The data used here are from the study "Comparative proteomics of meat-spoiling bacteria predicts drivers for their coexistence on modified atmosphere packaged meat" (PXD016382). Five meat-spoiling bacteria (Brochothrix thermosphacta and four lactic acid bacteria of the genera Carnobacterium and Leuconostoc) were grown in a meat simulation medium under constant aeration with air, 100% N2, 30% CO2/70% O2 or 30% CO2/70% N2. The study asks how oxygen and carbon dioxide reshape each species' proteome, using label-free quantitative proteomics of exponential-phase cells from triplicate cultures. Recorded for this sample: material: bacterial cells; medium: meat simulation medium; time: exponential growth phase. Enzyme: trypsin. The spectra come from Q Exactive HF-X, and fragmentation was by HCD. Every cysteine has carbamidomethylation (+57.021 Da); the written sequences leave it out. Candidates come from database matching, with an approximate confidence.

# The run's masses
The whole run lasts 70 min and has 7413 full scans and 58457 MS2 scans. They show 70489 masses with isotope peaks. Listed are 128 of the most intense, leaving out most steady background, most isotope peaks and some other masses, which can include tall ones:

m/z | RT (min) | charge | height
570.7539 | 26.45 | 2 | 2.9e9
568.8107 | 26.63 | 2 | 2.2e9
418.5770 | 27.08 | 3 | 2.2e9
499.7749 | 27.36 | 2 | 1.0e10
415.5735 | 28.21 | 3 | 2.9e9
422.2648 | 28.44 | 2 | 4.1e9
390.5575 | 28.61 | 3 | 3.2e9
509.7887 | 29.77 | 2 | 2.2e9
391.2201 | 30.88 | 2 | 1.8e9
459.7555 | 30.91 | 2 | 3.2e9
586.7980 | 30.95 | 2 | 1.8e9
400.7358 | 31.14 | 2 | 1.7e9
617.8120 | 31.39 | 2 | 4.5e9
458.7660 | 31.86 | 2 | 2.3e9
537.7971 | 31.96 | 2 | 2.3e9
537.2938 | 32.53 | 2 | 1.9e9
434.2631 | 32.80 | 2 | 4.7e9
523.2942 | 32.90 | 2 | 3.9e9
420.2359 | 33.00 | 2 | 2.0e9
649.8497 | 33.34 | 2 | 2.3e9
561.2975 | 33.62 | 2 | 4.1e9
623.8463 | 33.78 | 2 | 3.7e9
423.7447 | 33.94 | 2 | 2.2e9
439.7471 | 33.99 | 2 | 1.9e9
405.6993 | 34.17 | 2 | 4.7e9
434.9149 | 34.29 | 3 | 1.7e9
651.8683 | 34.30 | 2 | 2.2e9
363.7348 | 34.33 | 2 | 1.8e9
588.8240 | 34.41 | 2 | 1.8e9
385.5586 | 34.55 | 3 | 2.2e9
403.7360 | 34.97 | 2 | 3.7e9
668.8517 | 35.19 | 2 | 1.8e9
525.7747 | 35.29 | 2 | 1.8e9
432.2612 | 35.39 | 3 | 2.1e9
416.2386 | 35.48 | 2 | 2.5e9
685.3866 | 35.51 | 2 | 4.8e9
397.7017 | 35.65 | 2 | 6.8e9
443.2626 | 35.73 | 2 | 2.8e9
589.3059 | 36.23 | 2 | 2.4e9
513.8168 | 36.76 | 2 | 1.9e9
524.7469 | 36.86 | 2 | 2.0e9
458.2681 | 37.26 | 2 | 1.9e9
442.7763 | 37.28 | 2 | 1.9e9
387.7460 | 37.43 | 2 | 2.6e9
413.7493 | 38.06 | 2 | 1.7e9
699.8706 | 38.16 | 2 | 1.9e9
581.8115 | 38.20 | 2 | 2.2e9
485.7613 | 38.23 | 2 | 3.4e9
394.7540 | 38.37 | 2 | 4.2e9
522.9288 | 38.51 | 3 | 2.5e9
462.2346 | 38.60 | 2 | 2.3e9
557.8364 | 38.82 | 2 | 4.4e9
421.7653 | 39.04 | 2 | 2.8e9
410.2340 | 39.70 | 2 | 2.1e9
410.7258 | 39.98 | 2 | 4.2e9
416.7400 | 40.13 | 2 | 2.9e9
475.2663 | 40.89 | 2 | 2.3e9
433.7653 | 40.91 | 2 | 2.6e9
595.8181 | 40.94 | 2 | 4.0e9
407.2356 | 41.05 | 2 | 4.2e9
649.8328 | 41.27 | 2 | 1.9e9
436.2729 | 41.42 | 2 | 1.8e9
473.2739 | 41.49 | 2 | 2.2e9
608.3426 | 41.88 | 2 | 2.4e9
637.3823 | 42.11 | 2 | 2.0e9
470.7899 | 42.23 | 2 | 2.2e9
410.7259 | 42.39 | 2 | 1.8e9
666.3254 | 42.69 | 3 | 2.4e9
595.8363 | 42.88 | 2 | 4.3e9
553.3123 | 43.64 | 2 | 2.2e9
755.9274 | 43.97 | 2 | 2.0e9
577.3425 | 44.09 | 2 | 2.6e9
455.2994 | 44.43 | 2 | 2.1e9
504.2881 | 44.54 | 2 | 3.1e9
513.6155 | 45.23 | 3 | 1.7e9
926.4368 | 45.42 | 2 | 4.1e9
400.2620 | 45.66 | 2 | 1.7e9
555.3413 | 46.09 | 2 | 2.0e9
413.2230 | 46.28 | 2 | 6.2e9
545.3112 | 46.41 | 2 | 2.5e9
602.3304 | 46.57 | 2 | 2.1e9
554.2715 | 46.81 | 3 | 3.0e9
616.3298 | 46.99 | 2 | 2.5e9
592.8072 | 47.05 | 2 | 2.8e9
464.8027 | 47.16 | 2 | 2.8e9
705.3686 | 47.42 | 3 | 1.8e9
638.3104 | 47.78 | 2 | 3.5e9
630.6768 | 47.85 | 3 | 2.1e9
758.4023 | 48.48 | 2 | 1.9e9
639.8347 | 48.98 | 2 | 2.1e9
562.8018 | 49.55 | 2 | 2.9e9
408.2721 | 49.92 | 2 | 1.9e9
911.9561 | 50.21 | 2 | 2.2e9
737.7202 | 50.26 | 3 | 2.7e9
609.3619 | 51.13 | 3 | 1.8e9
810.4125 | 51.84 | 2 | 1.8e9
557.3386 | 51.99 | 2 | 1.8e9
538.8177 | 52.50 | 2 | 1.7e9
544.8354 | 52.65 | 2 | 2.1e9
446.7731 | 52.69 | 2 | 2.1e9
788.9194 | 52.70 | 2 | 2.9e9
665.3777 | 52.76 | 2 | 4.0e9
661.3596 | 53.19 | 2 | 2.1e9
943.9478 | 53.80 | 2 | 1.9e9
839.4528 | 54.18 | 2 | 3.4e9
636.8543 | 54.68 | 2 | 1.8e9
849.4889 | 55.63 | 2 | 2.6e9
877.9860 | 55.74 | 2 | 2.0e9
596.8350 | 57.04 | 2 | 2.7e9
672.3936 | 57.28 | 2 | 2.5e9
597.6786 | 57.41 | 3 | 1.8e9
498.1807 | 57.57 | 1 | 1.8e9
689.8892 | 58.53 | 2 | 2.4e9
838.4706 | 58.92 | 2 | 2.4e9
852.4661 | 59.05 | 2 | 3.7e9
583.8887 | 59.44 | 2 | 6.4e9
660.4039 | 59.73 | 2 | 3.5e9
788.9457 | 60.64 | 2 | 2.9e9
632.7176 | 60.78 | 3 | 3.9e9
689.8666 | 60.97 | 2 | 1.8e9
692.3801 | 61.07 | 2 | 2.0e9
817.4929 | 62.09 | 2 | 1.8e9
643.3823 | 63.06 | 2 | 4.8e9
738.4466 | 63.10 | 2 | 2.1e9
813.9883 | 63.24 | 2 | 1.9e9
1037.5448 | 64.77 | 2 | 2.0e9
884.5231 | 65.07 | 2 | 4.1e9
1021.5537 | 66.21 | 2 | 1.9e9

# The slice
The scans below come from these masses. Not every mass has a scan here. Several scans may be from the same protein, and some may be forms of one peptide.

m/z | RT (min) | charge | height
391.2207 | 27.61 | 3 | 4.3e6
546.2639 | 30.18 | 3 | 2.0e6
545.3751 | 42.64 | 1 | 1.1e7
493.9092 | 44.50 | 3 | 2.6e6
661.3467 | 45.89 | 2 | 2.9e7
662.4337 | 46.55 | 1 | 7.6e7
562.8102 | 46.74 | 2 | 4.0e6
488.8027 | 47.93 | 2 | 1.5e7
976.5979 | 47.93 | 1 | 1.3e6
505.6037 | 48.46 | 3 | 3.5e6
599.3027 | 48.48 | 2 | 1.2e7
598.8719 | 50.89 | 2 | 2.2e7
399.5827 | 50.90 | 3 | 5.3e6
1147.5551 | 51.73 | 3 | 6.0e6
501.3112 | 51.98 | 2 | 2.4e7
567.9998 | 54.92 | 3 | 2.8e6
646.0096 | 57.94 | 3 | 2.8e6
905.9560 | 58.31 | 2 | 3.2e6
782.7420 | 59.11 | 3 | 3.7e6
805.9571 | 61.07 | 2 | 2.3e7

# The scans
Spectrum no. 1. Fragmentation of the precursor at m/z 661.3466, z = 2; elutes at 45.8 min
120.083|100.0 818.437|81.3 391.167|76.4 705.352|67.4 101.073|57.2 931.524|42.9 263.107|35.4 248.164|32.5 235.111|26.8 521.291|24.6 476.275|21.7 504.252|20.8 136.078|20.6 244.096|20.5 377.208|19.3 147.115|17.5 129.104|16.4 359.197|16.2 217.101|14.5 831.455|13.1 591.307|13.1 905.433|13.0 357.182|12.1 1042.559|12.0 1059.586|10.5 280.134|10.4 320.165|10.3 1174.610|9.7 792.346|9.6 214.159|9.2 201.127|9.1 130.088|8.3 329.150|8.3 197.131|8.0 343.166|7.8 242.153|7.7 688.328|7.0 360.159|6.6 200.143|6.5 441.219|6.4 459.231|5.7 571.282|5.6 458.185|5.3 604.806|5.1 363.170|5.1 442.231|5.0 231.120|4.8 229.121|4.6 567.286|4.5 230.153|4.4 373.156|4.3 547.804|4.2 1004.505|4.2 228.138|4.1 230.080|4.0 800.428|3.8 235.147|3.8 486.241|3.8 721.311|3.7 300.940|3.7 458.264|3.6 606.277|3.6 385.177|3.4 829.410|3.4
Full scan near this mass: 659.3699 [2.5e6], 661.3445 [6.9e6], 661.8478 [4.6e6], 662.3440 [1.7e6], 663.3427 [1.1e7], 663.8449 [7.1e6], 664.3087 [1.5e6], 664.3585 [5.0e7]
Peak labels: 147.12 y1 +K, 248.16 y2 +T, 377.21 y3 +E, 476.28 y4 +V, 591.31 y5 +D, 705.35 y6 +N, 818.44 y7 +I, 931.52 y8 +L, 1059.59 y9 +Q, 1174.61 y10 +D, 263.11 b2 +FD, 391.17 b3 +Q, 504.25 b4 +L, 129.10 y1-H2O, 130.09 y1-NH3, 230.15 y2-H2O, 359.20 y3-H2O, 458.26 y4-H2O, 688.33 y6-NH3, 800.43 y7-H2O, 1042.56 y9-NH3, 521.29 y9-H2O++, 373.16 b3-H2O, 486.24 b4-H2O, 235.11 a2, 363.17 a3, 200.14 internal-IN-CO, 201.13 internal-VE-CO, 214.16 internal-QL-CO, 228.14 internal-IN, 229.12 internal-VE, 230.08 internal-ND, 242.15 internal-QL, 244.10 internal-DQ, 329.15 internal-NDV, 343.17 internal-IND, 357.18 internal-DQL, 101.07 Imm-Q, 120.08 Imm-F
First choice: FDQLINDVETK (prob. 0.99)

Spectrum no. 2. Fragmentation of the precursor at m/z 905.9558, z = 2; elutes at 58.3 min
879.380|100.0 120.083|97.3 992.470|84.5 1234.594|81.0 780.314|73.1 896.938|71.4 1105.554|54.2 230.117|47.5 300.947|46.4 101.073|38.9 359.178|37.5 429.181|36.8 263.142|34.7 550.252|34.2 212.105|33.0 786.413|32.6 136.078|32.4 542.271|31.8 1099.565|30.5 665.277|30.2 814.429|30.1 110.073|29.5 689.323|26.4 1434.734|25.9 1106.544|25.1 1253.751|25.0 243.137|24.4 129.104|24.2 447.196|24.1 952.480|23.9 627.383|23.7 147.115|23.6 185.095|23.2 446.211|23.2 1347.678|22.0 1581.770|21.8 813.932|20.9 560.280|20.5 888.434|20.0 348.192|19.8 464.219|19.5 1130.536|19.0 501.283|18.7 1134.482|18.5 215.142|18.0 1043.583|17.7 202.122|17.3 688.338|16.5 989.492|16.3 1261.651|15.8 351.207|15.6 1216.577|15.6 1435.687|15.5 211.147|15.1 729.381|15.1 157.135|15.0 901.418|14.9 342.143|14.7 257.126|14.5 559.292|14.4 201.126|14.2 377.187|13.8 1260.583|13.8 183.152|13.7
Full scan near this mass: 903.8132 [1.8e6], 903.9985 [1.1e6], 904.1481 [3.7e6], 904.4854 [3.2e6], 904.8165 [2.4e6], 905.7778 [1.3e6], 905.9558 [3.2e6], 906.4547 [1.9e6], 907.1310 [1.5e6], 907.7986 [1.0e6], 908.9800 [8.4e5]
Peak labels: 147.12 y1 +K, 348.19 y3 +NS, 550.25 y5 +SD, 665.28 y6 +D, 780.31 y7 +D, 879.38 y8 +V, 992.47 y9 +L, 1105.55 y10 +L, 1234.59 y11 +E, 1347.68 y12 +I, 1581.77 y14 +FS, 230.12 b2 +QT, 377.19 b3 +F, 464.22 b4 +S, 1261.65 b11, 129.10 y1-H2O, 1216.58 y11-H2O, 212.11 b2-H2O, 359.18 b3-H2O, 446.21 b4-H2O, 447.20 b4-NH3, 559.29 b5-H2O, 560.28 b5-NH3, 688.34 b6-H2O, 689.32 b6-NH3, 101.07 a1, 202.12 a2, 896.94 precursor-H2O++, 201.13 internal-SI, 215.14 internal-IE-CO, 243.14 internal-IE, 120.08 Imm-F
First choice: QTFSIELLVDDSDNSK (prob. 0.99)

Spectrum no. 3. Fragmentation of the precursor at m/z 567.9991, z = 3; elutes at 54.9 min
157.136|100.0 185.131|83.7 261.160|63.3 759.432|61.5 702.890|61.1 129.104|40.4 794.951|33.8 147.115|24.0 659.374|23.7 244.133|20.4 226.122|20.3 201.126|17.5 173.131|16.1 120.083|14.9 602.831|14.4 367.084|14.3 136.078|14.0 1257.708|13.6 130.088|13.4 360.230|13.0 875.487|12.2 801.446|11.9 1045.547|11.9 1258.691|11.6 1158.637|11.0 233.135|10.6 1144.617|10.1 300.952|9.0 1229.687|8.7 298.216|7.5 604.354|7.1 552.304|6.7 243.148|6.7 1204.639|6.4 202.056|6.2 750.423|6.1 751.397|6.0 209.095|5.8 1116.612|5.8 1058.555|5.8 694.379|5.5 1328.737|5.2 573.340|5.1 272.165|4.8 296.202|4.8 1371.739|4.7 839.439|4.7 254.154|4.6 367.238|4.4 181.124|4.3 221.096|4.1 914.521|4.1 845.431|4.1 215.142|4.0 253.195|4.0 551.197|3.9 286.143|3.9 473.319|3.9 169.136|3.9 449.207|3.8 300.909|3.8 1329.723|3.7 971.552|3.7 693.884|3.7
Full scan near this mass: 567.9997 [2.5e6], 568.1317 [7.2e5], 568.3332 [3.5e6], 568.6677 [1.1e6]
Peak labels: 147.12 y1 +K, 261.16 y2 +N, 360.23 y3 +V, 473.32 y4 +L, 604.35 y5 +M, 875.49 y7 +RD, 552.30 y9++ +ID, 602.83 y10++ +T, 659.37 y11++ +L, 702.89 y12++ +S, 759.43 y13++ +L, 794.95 y14++ +A, 185.13 b2 +LA, 298.22 b3 +L, 129.10 y1-H2O, 130.09 y1-NH3, 243.15 y2-H2O, 244.13 y2-NH3, 693.88 y12-H2O++, 694.38 y12-NH3++, 750.42 y13-H2O++, 367.24 b4-H2O, 157.14 a2, 173.13 internal-LS-CO, 201.13 internal-LS, 215.14 internal-LT, 254.15 internal-ALS-H2O, 272.17 internal-ALS
First choice: LALSLTIDRDMLVNK (prob. 0.99)

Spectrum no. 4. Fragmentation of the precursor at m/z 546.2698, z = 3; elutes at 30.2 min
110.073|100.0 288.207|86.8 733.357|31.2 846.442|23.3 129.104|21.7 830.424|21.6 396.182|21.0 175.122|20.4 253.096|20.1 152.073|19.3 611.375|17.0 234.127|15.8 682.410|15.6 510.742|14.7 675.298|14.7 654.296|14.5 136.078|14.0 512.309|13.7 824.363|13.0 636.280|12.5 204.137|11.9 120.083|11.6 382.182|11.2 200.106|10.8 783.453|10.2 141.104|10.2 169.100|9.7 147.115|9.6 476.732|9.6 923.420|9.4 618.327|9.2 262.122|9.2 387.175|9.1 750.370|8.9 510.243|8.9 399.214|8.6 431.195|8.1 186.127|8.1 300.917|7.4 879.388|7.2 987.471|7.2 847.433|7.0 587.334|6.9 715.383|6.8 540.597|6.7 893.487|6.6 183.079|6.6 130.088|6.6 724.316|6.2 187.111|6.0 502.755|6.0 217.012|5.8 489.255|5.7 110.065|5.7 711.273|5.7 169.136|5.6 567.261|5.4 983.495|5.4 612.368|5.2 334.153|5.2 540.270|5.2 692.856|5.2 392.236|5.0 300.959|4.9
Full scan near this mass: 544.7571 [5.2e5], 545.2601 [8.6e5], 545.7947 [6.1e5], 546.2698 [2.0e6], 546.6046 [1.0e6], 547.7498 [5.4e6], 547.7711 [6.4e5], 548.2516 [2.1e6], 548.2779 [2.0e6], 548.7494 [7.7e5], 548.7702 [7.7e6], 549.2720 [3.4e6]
Peak labels: 175.12 y1 +R, 288.21 y2 +L, 618.33 y5 +NTD, 733.36 y6 +D, 846.44 y7 +L, 983.50 y8 +H, 692.86 y12++, 750.37 y13++ +D, 253.10 b2 +HD, 567.26 b5 +VNT, 654.30 b6 +S, 396.18 b7++ +H, 510.24 b9++ +LD, 675.30 b12++ +NTD, 334.15 b3-H2O, 636.28 b6-H2O, 387.18 b7-H2O++, 540.27 precursor-H2O+++, 540.60 precursor-NH3+++, 110.07 Imm-H
First choice: HDVNTSHLDNTDLR (prob. 0.99)

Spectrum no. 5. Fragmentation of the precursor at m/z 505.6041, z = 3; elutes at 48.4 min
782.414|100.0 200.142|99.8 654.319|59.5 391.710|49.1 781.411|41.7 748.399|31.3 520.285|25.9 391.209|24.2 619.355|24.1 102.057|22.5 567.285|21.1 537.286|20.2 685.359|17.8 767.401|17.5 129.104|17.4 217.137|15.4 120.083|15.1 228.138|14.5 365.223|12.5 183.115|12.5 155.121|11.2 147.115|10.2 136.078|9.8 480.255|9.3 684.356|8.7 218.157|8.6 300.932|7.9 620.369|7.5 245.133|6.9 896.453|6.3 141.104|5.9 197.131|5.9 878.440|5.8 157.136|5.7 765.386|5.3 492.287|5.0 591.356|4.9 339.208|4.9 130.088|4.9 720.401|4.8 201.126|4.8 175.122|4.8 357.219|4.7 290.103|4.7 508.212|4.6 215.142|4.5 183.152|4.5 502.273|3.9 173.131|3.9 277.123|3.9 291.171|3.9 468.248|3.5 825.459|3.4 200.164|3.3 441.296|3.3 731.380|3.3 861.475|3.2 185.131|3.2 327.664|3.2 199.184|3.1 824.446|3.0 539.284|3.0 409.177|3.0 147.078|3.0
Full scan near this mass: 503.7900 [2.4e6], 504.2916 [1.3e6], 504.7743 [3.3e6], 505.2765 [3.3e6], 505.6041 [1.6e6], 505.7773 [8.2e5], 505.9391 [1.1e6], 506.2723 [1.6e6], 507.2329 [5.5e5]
Peak labels: 147.12 y1 +K, 365.22 y3 +FA, 183.12 y3++, 480.26 y4 +D, 567.29 y5 +S, 654.32 y6 +S, 327.66 y6++, 767.40 y7 +L, 896.45 y8 +E, 357.22 b3 +KLD, 520.29 b4 +Y, 619.36 b5 +V, 748.40 b6 +E, 861.48 b7 +L, 129.10 y1-H2O, 130.09 y1-NH3, 200.14 y2-H2O, 201.13 y2-NH3, 878.44 y8-H2O, 339.21 b3-H2O, 502.27 b4-H2O, 492.29 a4, 591.36 a5, 720.40 a6, 290.10 internal-SSD, 102.06 Imm-E, 120.08 Imm-F, 136.08 Imm-Y
First choice: KLDYVELSSDFAK (prob. 0.99)

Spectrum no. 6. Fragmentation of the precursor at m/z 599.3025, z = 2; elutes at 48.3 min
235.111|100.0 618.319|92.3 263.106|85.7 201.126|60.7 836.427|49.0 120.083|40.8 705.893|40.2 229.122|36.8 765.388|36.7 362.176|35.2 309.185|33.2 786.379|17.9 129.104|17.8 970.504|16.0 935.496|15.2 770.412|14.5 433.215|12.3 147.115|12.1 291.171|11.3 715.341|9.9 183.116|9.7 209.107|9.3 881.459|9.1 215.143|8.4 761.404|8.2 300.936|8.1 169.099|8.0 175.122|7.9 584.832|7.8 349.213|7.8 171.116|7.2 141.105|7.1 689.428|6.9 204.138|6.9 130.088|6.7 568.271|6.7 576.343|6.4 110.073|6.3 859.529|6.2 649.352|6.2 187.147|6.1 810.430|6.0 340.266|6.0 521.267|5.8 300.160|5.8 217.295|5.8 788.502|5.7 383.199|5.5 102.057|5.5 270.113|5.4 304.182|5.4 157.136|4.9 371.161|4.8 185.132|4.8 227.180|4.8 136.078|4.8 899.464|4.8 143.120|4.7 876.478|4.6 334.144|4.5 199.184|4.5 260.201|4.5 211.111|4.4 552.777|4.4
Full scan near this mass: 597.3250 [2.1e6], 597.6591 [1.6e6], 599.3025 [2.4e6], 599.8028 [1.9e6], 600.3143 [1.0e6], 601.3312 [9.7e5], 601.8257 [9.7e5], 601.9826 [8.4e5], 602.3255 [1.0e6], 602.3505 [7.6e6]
Peak labels: 147.12 y1 +K, 349.21 y3 +TT, 521.27 y5 +GD, 618.32 y6 +P, 765.39 y7 +F, 383.20 y7++, 836.43 y8 +A, 935.50 y9 +V, 263.11 b2 +DF, 362.18 b3 +V, 433.22 b4 +A, 129.10 y1-H2O, 130.09 y1-NH3, 235.11 a2, 143.12 internal-VA-CO, 171.12 internal-VA, 270.11 internal-PGD, 371.16 internal-PGDT, 120.08 Imm-F
First choice: DFVAFPGDTTK (prob. 0.99)
Apparently also in the isolation window: EVALAFYEEK, 2+, precursor 599.81. Ions: 229.12 b2, 300.16 b3, 568.27 y4, 715.34 y5, 786.38 y6, 899.46 y7, 970.50 y8

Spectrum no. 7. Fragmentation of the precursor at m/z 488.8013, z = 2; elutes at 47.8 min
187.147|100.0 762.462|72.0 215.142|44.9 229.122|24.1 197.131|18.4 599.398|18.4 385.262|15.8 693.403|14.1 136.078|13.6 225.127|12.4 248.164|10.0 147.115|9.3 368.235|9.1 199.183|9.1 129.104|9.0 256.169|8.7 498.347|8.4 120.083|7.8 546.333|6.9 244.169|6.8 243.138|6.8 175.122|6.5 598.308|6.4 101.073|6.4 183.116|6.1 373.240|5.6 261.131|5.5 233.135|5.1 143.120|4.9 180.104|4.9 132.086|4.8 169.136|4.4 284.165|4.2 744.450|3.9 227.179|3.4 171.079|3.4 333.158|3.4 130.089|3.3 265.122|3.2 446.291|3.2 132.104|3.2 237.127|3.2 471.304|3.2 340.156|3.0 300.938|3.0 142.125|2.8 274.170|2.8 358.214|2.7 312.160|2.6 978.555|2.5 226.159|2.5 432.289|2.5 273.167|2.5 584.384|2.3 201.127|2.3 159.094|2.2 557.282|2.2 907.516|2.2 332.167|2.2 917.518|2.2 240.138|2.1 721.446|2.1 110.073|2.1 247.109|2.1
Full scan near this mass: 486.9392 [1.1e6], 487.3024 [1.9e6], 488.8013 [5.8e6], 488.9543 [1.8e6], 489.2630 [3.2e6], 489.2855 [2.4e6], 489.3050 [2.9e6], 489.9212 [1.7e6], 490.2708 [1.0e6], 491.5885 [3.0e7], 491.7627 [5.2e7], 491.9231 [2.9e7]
Peak labels: 175.12 y1 +R, 385.26 y3 +PI, 498.35 y4 +I, 599.40 y5 +T, 762.46 y6 +Y, 215.14 b2 +TI, 368.24 y3-NH3, 744.45 y6-H2O, 197.13 b2-H2O, 187.15 a2, 237.13 internal-YT-CO, 247.11 internal-YT-H2O, 265.12 internal-YT, 136.08 Imm-Y
First choice: TIYTIPIR (prob. 0.99)

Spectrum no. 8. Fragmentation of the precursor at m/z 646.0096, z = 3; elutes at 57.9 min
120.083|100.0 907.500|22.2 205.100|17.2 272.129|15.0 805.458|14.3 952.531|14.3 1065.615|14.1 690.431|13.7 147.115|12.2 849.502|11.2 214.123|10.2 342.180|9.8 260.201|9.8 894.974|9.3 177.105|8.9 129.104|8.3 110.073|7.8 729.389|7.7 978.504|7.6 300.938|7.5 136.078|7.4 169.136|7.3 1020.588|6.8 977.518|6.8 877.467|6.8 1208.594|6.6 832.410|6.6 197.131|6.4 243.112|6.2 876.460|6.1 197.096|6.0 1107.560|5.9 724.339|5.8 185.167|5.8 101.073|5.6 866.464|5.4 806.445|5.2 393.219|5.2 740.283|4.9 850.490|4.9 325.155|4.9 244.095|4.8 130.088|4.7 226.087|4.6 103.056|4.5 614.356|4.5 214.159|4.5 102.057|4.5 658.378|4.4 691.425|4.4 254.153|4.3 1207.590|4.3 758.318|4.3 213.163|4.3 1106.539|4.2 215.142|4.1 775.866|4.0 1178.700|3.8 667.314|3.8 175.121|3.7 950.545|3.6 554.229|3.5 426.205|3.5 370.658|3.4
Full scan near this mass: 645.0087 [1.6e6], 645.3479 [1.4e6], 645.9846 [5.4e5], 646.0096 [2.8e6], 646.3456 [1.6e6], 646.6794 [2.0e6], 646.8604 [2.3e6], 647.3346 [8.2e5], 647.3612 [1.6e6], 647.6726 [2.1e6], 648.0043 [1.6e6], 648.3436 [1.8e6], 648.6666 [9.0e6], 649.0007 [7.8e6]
Peak labels: 147.12 y1 +K, 260.20 y2 +I, 690.43 y6, 805.46 y7 +N[+0.9840], 952.53 y8 +F, 1065.62 y9 +L, 1178.70 y10 +I, 658.38 y11++ +H, 866.46 y15++, 894.97 y16++ +G, 205.10 b2 +FG, 758.32 b7, 129.10 y1-H2O, 130.09 y1-NH3, 370.66 b7-H2O++, 177.11 a2, 102.06 Imm-E, 110.07 Imm-H, 120.08 Imm-F, 136.08 Imm-Y
First choice: FGTDAEHILFN[+0.9840]GPYIIK (prob. 0.99)

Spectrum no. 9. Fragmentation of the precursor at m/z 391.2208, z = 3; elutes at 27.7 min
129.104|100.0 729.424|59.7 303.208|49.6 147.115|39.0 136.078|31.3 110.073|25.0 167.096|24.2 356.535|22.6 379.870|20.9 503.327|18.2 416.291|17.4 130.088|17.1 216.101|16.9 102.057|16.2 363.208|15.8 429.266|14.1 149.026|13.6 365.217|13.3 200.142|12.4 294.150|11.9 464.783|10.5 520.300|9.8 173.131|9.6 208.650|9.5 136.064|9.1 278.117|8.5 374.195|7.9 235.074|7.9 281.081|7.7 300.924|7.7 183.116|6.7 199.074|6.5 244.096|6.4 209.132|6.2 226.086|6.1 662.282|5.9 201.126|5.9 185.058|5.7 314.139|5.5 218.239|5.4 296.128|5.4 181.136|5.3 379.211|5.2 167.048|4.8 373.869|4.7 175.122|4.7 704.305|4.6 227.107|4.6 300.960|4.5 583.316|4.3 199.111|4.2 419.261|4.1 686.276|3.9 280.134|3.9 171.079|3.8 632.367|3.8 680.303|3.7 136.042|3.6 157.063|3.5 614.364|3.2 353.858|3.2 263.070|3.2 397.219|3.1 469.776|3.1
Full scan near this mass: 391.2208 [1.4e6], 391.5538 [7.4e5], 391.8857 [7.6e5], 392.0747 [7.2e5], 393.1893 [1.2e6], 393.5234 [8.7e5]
Peak labels: 147.12 y1 +K, 303.21 y3 +GV, 416.29 y4 +L, 208.65 y4++, 503.33 y5 +S, 632.37 y6 +E, 729.42 y7 +P, 365.22 y7++, 429.27 y8++ +K, 464.78 y9++ +A, 244.10 b2 +NE, 129.10 y1-H2O, 130.09 y1-NH3, 614.36 y6-H2O, 520.30 y10-H2O++, 226.09 b2-H2O, 216.10 a2, 296.13 internal-PES-H2O, 314.14 internal-PES, 583.32 internal-PESLGV, 102.06 Imm-E
First choice: NEAKPESLGVK (prob. 0.99)

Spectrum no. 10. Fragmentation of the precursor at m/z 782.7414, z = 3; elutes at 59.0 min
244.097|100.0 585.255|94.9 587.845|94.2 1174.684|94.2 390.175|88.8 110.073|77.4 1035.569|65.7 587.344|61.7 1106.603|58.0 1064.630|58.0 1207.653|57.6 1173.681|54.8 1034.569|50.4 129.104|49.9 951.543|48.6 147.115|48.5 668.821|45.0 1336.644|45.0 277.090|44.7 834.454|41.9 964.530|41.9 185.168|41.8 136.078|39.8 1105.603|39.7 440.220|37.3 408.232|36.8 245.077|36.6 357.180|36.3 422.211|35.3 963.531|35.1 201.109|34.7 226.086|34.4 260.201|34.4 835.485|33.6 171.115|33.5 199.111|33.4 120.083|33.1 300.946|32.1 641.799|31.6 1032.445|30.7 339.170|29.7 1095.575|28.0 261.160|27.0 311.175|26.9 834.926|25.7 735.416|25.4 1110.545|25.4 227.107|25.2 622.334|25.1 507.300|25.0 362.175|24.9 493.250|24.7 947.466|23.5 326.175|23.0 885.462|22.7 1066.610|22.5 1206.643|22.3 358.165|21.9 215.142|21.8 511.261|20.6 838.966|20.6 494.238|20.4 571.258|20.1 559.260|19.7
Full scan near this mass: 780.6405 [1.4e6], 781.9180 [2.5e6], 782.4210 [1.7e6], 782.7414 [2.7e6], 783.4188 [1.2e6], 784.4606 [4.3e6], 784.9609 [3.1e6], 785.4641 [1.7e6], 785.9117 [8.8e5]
Peak labels: 147.12 y1 +K, 260.20 y2 +I, 951.54 y8, 1064.63 y9 +L, 559.26 b5, 1032.45 b10, 585.26 b11++ +H, 641.80 b12++ +I, 129.10 y1-H2O, 110.07 Imm-H, 120.08 Imm-F, 136.08 Imm-Y
First choice: [-17.0265]-QGDKFGTDAEHILFNGPYIIK (prob. 0.90)
Apparently also in the isolation window: ENLTAAEVIDVFNK, 2+, precursor 781.92. Ions: 244.10 b2, 261.16 y2, 357.18 b3, 408.23 y3, 507.30 y4, 622.33 y5, 735.42 y6, 963.53 y8, 1034.57 y9, 1105.60 y10

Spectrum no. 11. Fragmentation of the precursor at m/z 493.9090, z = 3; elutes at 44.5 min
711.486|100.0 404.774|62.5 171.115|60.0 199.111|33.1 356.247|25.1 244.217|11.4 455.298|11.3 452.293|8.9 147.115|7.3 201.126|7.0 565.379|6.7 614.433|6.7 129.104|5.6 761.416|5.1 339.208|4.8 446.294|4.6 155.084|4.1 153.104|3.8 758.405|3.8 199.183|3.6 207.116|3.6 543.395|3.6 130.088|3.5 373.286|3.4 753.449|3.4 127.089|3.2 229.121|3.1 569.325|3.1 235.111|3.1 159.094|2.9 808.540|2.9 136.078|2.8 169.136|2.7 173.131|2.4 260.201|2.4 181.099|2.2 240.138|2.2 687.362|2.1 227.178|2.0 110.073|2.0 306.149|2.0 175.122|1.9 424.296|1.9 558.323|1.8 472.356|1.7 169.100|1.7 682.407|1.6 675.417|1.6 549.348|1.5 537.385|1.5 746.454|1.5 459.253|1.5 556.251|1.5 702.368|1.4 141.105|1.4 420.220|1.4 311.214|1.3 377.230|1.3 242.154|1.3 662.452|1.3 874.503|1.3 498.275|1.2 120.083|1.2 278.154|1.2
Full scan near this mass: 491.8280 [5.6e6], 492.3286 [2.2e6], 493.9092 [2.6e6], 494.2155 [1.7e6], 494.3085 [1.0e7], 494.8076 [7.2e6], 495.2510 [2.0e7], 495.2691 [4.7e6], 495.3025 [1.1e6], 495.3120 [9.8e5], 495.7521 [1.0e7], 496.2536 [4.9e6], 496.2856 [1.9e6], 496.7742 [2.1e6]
Peak labels: none
First choice: no confident match

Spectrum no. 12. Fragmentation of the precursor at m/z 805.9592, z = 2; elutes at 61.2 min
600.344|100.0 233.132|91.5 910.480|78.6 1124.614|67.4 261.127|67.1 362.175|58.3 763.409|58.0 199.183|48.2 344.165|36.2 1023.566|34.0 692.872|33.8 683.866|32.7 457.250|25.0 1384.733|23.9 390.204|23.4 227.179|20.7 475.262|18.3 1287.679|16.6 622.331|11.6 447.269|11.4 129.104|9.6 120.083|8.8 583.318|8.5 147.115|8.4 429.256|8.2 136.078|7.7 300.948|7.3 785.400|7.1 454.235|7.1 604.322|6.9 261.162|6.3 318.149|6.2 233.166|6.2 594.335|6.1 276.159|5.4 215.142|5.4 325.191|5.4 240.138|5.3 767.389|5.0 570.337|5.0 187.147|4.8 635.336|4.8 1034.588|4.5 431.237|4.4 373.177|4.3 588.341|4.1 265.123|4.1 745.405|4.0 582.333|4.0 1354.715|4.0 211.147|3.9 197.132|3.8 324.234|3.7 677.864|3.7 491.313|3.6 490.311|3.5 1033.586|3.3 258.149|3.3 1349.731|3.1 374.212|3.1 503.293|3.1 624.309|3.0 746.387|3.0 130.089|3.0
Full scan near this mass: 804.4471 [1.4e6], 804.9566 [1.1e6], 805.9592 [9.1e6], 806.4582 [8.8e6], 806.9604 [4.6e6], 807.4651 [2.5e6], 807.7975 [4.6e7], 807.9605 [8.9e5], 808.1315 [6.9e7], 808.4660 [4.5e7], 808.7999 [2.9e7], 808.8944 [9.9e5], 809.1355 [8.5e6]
Peak labels: 147.12 y1 +K, 276.16 y2 +E, 390.20 y3 +N, 503.29 y4 +I, 600.34 y5 +P, 763.41 y6 +Y, 910.48 y7 +F, 1023.57 y8 +I, 1124.61 y9 +T, 1287.68 y10 +Y, 1384.73 y11 +P, 692.87 y11++, 227.18 b2 +LL, 324.23 b3 +P, 129.10 y1-H2O, 130.09 y1-NH3, 258.15 y2-H2O, 373.18 y3-NH3, 582.33 y5-H2O, 583.32 y5-NH3, 745.41 y6-H2O, 746.39 y6-NH3, 635.34 y10-H2O++, 683.87 y11-H2O++, 570.34 b5-H2O, 199.18 a2, 187.15 internal-TI-CO, 197.13 internal-TI-H2O, 211.15 internal-LP, 215.14 internal-TI, 233.13 internal-PY-CO, 233.17 internal-IF-CO, 261.13 internal-PY, 261.16 internal-IF, 265.12 internal-YT, 325.19 internal-PIN, 344.17 internal-PYT-H2O, 362.18 internal-PYT, 374.21 internal-LPY, 454.24 internal-PINE, 475.26 internal-LPYT, 622.33 internal-PYTIF, 785.40 internal-PYTIFY, 120.08 Imm-F, 136.08 Imm-Y
First choice: LLPYTIFYPINEK (prob. 0.99)

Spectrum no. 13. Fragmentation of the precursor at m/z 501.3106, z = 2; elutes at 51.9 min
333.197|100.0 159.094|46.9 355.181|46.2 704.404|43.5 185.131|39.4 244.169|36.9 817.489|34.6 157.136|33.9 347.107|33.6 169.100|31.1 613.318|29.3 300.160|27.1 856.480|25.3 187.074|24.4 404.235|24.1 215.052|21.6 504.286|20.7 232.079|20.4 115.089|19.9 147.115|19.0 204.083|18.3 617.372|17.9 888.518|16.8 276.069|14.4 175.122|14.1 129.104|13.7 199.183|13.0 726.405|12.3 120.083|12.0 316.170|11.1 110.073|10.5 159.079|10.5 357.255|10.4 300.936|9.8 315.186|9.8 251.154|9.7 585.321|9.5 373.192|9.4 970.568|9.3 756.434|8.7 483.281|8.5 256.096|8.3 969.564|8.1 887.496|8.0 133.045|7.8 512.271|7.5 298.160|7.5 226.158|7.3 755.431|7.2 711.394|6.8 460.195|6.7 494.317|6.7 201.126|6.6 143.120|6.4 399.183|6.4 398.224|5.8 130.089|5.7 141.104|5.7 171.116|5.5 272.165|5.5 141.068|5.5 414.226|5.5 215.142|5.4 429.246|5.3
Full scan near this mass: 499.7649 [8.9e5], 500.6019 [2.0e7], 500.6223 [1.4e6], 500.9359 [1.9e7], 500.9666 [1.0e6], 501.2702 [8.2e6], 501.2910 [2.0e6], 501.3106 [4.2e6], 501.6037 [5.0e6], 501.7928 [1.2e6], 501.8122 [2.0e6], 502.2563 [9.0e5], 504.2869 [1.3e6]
Peak labels: 175.12 y1 +R, 504.29 y4 +TID, 617.37 y5 +L, 704.40 y6 +S, 817.49 y7 +L, 185.13 b2 +LA, 157.14 a2, 272.17 internal-ALS
First choice: LALSLTIDR (prob. 0.99)
Apparently also in the isolation window: ACDALITNFHLPK, 3+, precursor 500.60. Ions: 147.12 y1, 232.08 b2, 244.17 y2, 347.11 b3, 357.26 y3, 494.32 y4, 755.43 y6, 856.48 y7, 969.56 y8

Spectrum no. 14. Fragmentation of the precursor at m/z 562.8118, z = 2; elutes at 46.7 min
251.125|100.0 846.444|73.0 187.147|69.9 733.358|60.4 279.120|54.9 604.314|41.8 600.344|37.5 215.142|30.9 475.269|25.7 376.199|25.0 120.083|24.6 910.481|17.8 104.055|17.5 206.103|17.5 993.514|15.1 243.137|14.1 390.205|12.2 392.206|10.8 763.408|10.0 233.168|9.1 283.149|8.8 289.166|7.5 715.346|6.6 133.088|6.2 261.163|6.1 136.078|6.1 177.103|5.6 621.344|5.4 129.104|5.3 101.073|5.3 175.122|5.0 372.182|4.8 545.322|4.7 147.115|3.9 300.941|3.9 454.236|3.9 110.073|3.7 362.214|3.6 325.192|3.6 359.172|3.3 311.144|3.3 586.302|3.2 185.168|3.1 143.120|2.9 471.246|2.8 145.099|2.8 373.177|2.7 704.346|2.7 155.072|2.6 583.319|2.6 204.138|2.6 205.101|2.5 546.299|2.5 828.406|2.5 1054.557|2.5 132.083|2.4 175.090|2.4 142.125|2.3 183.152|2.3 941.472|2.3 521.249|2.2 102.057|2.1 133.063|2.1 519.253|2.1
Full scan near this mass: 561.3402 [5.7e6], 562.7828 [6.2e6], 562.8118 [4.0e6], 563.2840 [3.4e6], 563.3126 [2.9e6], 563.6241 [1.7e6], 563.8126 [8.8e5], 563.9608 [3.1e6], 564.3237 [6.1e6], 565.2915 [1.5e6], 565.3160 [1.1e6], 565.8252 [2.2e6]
Relative to scan 12, this peptide measures about 486.29 Da lighter. Recurring here: that scan's y1, y3, y5, y6 and y7.
Peak labels: 147.12 y1 +K, 390.21 y3 +NE, 600.34 y5 +PI, 763.41 y6 +Y, 910.48 y7 +F, 215.14 b2 +TI, 362.21 b3 +F, 129.10 y1-H2O, 373.18 y3-NH3, 583.32 y5-NH3, 187.15 a2, 325.19 internal-PIN, 454.24 internal-PINE, 102.06 Imm-E, 120.08 Imm-F, 136.08 Imm-Y
First choice: TIFYPINEK (prob. 0.98)

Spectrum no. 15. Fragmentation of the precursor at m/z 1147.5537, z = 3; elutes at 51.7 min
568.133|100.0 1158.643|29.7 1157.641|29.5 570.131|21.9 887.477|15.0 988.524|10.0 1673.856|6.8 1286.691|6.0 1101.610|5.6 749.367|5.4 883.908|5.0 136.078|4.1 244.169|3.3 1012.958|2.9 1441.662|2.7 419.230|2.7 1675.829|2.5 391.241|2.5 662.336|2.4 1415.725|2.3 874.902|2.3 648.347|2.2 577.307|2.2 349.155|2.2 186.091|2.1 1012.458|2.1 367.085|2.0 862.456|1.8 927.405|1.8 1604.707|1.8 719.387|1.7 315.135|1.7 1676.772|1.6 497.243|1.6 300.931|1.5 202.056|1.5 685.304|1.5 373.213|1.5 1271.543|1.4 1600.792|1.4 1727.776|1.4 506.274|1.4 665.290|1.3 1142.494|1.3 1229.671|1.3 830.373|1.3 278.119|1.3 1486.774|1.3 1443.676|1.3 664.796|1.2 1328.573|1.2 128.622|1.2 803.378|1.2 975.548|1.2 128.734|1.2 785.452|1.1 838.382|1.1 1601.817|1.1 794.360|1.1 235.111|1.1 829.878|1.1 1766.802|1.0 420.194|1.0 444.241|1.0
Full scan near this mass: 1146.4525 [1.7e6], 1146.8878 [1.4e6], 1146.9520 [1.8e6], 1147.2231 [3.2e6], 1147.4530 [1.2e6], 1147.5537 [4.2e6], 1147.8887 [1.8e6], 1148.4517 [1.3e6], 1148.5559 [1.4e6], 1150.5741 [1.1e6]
Peak labels: 244.17 y2 +PK, 391.24 y3 +F, 506.27 y4 +D, 577.31 y5 +A, 648.35 y6 +A, 719.39 y7 +A, 887.48 y9 +PA, 444.24 y9++, 988.52 y10 +T, 1101.61 y11 +L, 1229.67 y12 +Q, 1286.69 y13 +G, 1415.73 y14 +E, 1486.77 y15 +A, 1600.79 y16 +N, 685.30 b6, 927.41 b8 +NQ, 1142.49 b10 +TN, 1271.54 b11 +E, 1328.57 b12 +G, 664.80 b12++, 1441.66 b13 +L, 1604.71 b14 +Y, 838.38 b15++ +A, 1012.46 b18++ +YNA, 794.36 b14-NH3++, 829.88 b15-NH3++, 278.12 a3, 315.14 internal-NAE, 349.16 internal-AYN, 420.19 internal-AYNA, 497.24 internal-PAAAAD, 136.08 Imm-Y, 830.37 b15-NH3++ M+1, 1012.96 b18++ M+1
First choice: SSMEHLNQTNEGLYAYNAEGQLTPAAAADFPK isolated at M+2 (prob. 0.85); or SSMEHLNQTNEGLYAYN[+0.9840]AEGQLTPAAAADFPK isolated at M+1 (prob. 0.15)
Deamidation and a 13C precursor both add about 1 Da.

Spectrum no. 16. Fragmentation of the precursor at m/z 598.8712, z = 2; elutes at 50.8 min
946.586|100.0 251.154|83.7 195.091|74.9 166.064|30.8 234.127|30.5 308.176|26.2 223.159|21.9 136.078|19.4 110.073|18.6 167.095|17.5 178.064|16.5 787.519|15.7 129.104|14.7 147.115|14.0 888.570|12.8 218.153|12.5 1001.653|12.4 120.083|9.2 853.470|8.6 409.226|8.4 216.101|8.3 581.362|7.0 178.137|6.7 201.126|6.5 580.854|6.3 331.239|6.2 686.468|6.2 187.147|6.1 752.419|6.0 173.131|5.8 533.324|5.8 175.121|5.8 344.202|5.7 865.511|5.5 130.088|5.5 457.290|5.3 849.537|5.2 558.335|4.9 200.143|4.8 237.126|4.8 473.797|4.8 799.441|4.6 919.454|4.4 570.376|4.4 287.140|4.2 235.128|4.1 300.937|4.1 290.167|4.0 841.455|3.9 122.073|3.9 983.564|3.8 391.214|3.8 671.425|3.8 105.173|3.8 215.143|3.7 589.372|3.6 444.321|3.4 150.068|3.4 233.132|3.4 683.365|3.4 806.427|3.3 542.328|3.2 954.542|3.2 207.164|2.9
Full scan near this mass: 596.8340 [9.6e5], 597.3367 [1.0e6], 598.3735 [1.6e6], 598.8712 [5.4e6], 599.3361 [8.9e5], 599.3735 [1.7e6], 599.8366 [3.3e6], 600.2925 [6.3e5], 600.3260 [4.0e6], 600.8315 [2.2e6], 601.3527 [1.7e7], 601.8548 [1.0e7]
Peak labels: 147.12 y1 +K, 218.15 y2 +A, 331.24 y3 +L, 444.32 y4 +I, 787.52 y7 +PVF, 888.57 y8 +T, 1001.65 y9 +L, 195.09 b2 +GH, 308.18 b3 +L, 409.23 b4 +T, 752.42 b7 +PVF, 865.51 b8 +I, 129.10 y1-H2O, 130.09 y1-NH3, 200.14 y2-H2O, 201.13 y2-NH3, 290.17 b3-H2O, 391.21 b4-H2O, 167.10 a2, 589.37 precursor-H2O++, 344.20 internal-PVF, 457.29 internal-PVFI, 570.38 internal-PVFIL, 110.07 Imm-H, 120.08 Imm-F
First choice: GHLTPVFILAK isolated at M+1 (prob. 0.90)

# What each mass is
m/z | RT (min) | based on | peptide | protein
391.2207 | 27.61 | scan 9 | NEAKPESLGVK | Peptide ABC transporter substrate-binding protein (A0A1D2LU74)
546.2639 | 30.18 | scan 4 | HDVNTSHLDNTDLR | Peptide ABC transporter substrate-binding protein (A0A1D2LU74)
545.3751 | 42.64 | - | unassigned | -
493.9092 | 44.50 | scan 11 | unassigned | -
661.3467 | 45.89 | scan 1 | FDQLINDVETK | Peptide ABC transporter substrate-binding protein (A0A1D2LU74)
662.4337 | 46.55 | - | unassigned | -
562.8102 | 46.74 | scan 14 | TIFYPINEK | Peptide ABC transporter substrate-binding protein (A0A1D2LU74)
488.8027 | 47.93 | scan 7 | TIYTIPIR | Peptide ABC transporter substrate-binding protein (A0A1D2LU74)
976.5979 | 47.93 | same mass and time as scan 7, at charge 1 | TIYTIPIR | Peptide ABC transporter substrate-binding protein (A0A1D2LU74)
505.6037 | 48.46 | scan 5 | KLDYVELSSDFAK | Peptide ABC transporter substrate-binding protein (A0A1D2LU74)
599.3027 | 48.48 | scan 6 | DFVAFPGDTTK | Peptide ABC transporter substrate-binding protein (A0A1D2LU74)
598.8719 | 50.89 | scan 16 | GHLTPVFILAK isolated at M+1 | DUF1444 domain-containing protein (A0A1D2LFM5)
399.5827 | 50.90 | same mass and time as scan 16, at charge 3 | GHLTPVFILAK isolated at M+1 | DUF1444 domain-containing protein (A0A1D2LFM5)
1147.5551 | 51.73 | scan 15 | SSMEHLNQTNEGLYAYNAEGQLTPAAAADFPK isolated at M+2 | Peptide ABC transporter substrate-binding protein (A0A1D2LU74)
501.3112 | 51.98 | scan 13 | LALSLTIDR | Peptide ABC transporter substrate-binding protein (A0A1D2LU74)
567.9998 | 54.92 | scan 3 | LALSLTIDRDMLVNK | Peptide ABC transporter substrate-binding protein (A0A1D2LU74)
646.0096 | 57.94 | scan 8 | FGTDAEHILFN[+0.9840]GPYIIK | Peptide ABC transporter substrate-binding protein (A0A1D2LU74)
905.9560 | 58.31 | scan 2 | QTFSIELLVDDSDNSK | Peptide ABC transporter substrate-binding protein (A0A1D2LU74)
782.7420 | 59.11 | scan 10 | [-17.0265]-QGDKFGTDAEHILFNGPYIIK | Peptide ABC transporter substrate-binding protein (A0A1D2LU74)
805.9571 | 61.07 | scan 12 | LLPYTIFYPINEK | Peptide ABC transporter substrate-binding protein (A0A1D2LU74)

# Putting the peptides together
- Scans 1, 2, 3, 4, 5, 6, 7, 8, 9, 10, 12, 13, 14 and 15: 14 peptides of Peptide ABC transporter substrate-binding protein (CNY62_04355, A0A1D2LU74). These scans cover residues 65-96, 102-109, 158-168, 189-201, 206-226, 273-285, 292-302, 310-338, 394-409 and 484-494 of its 556 residues.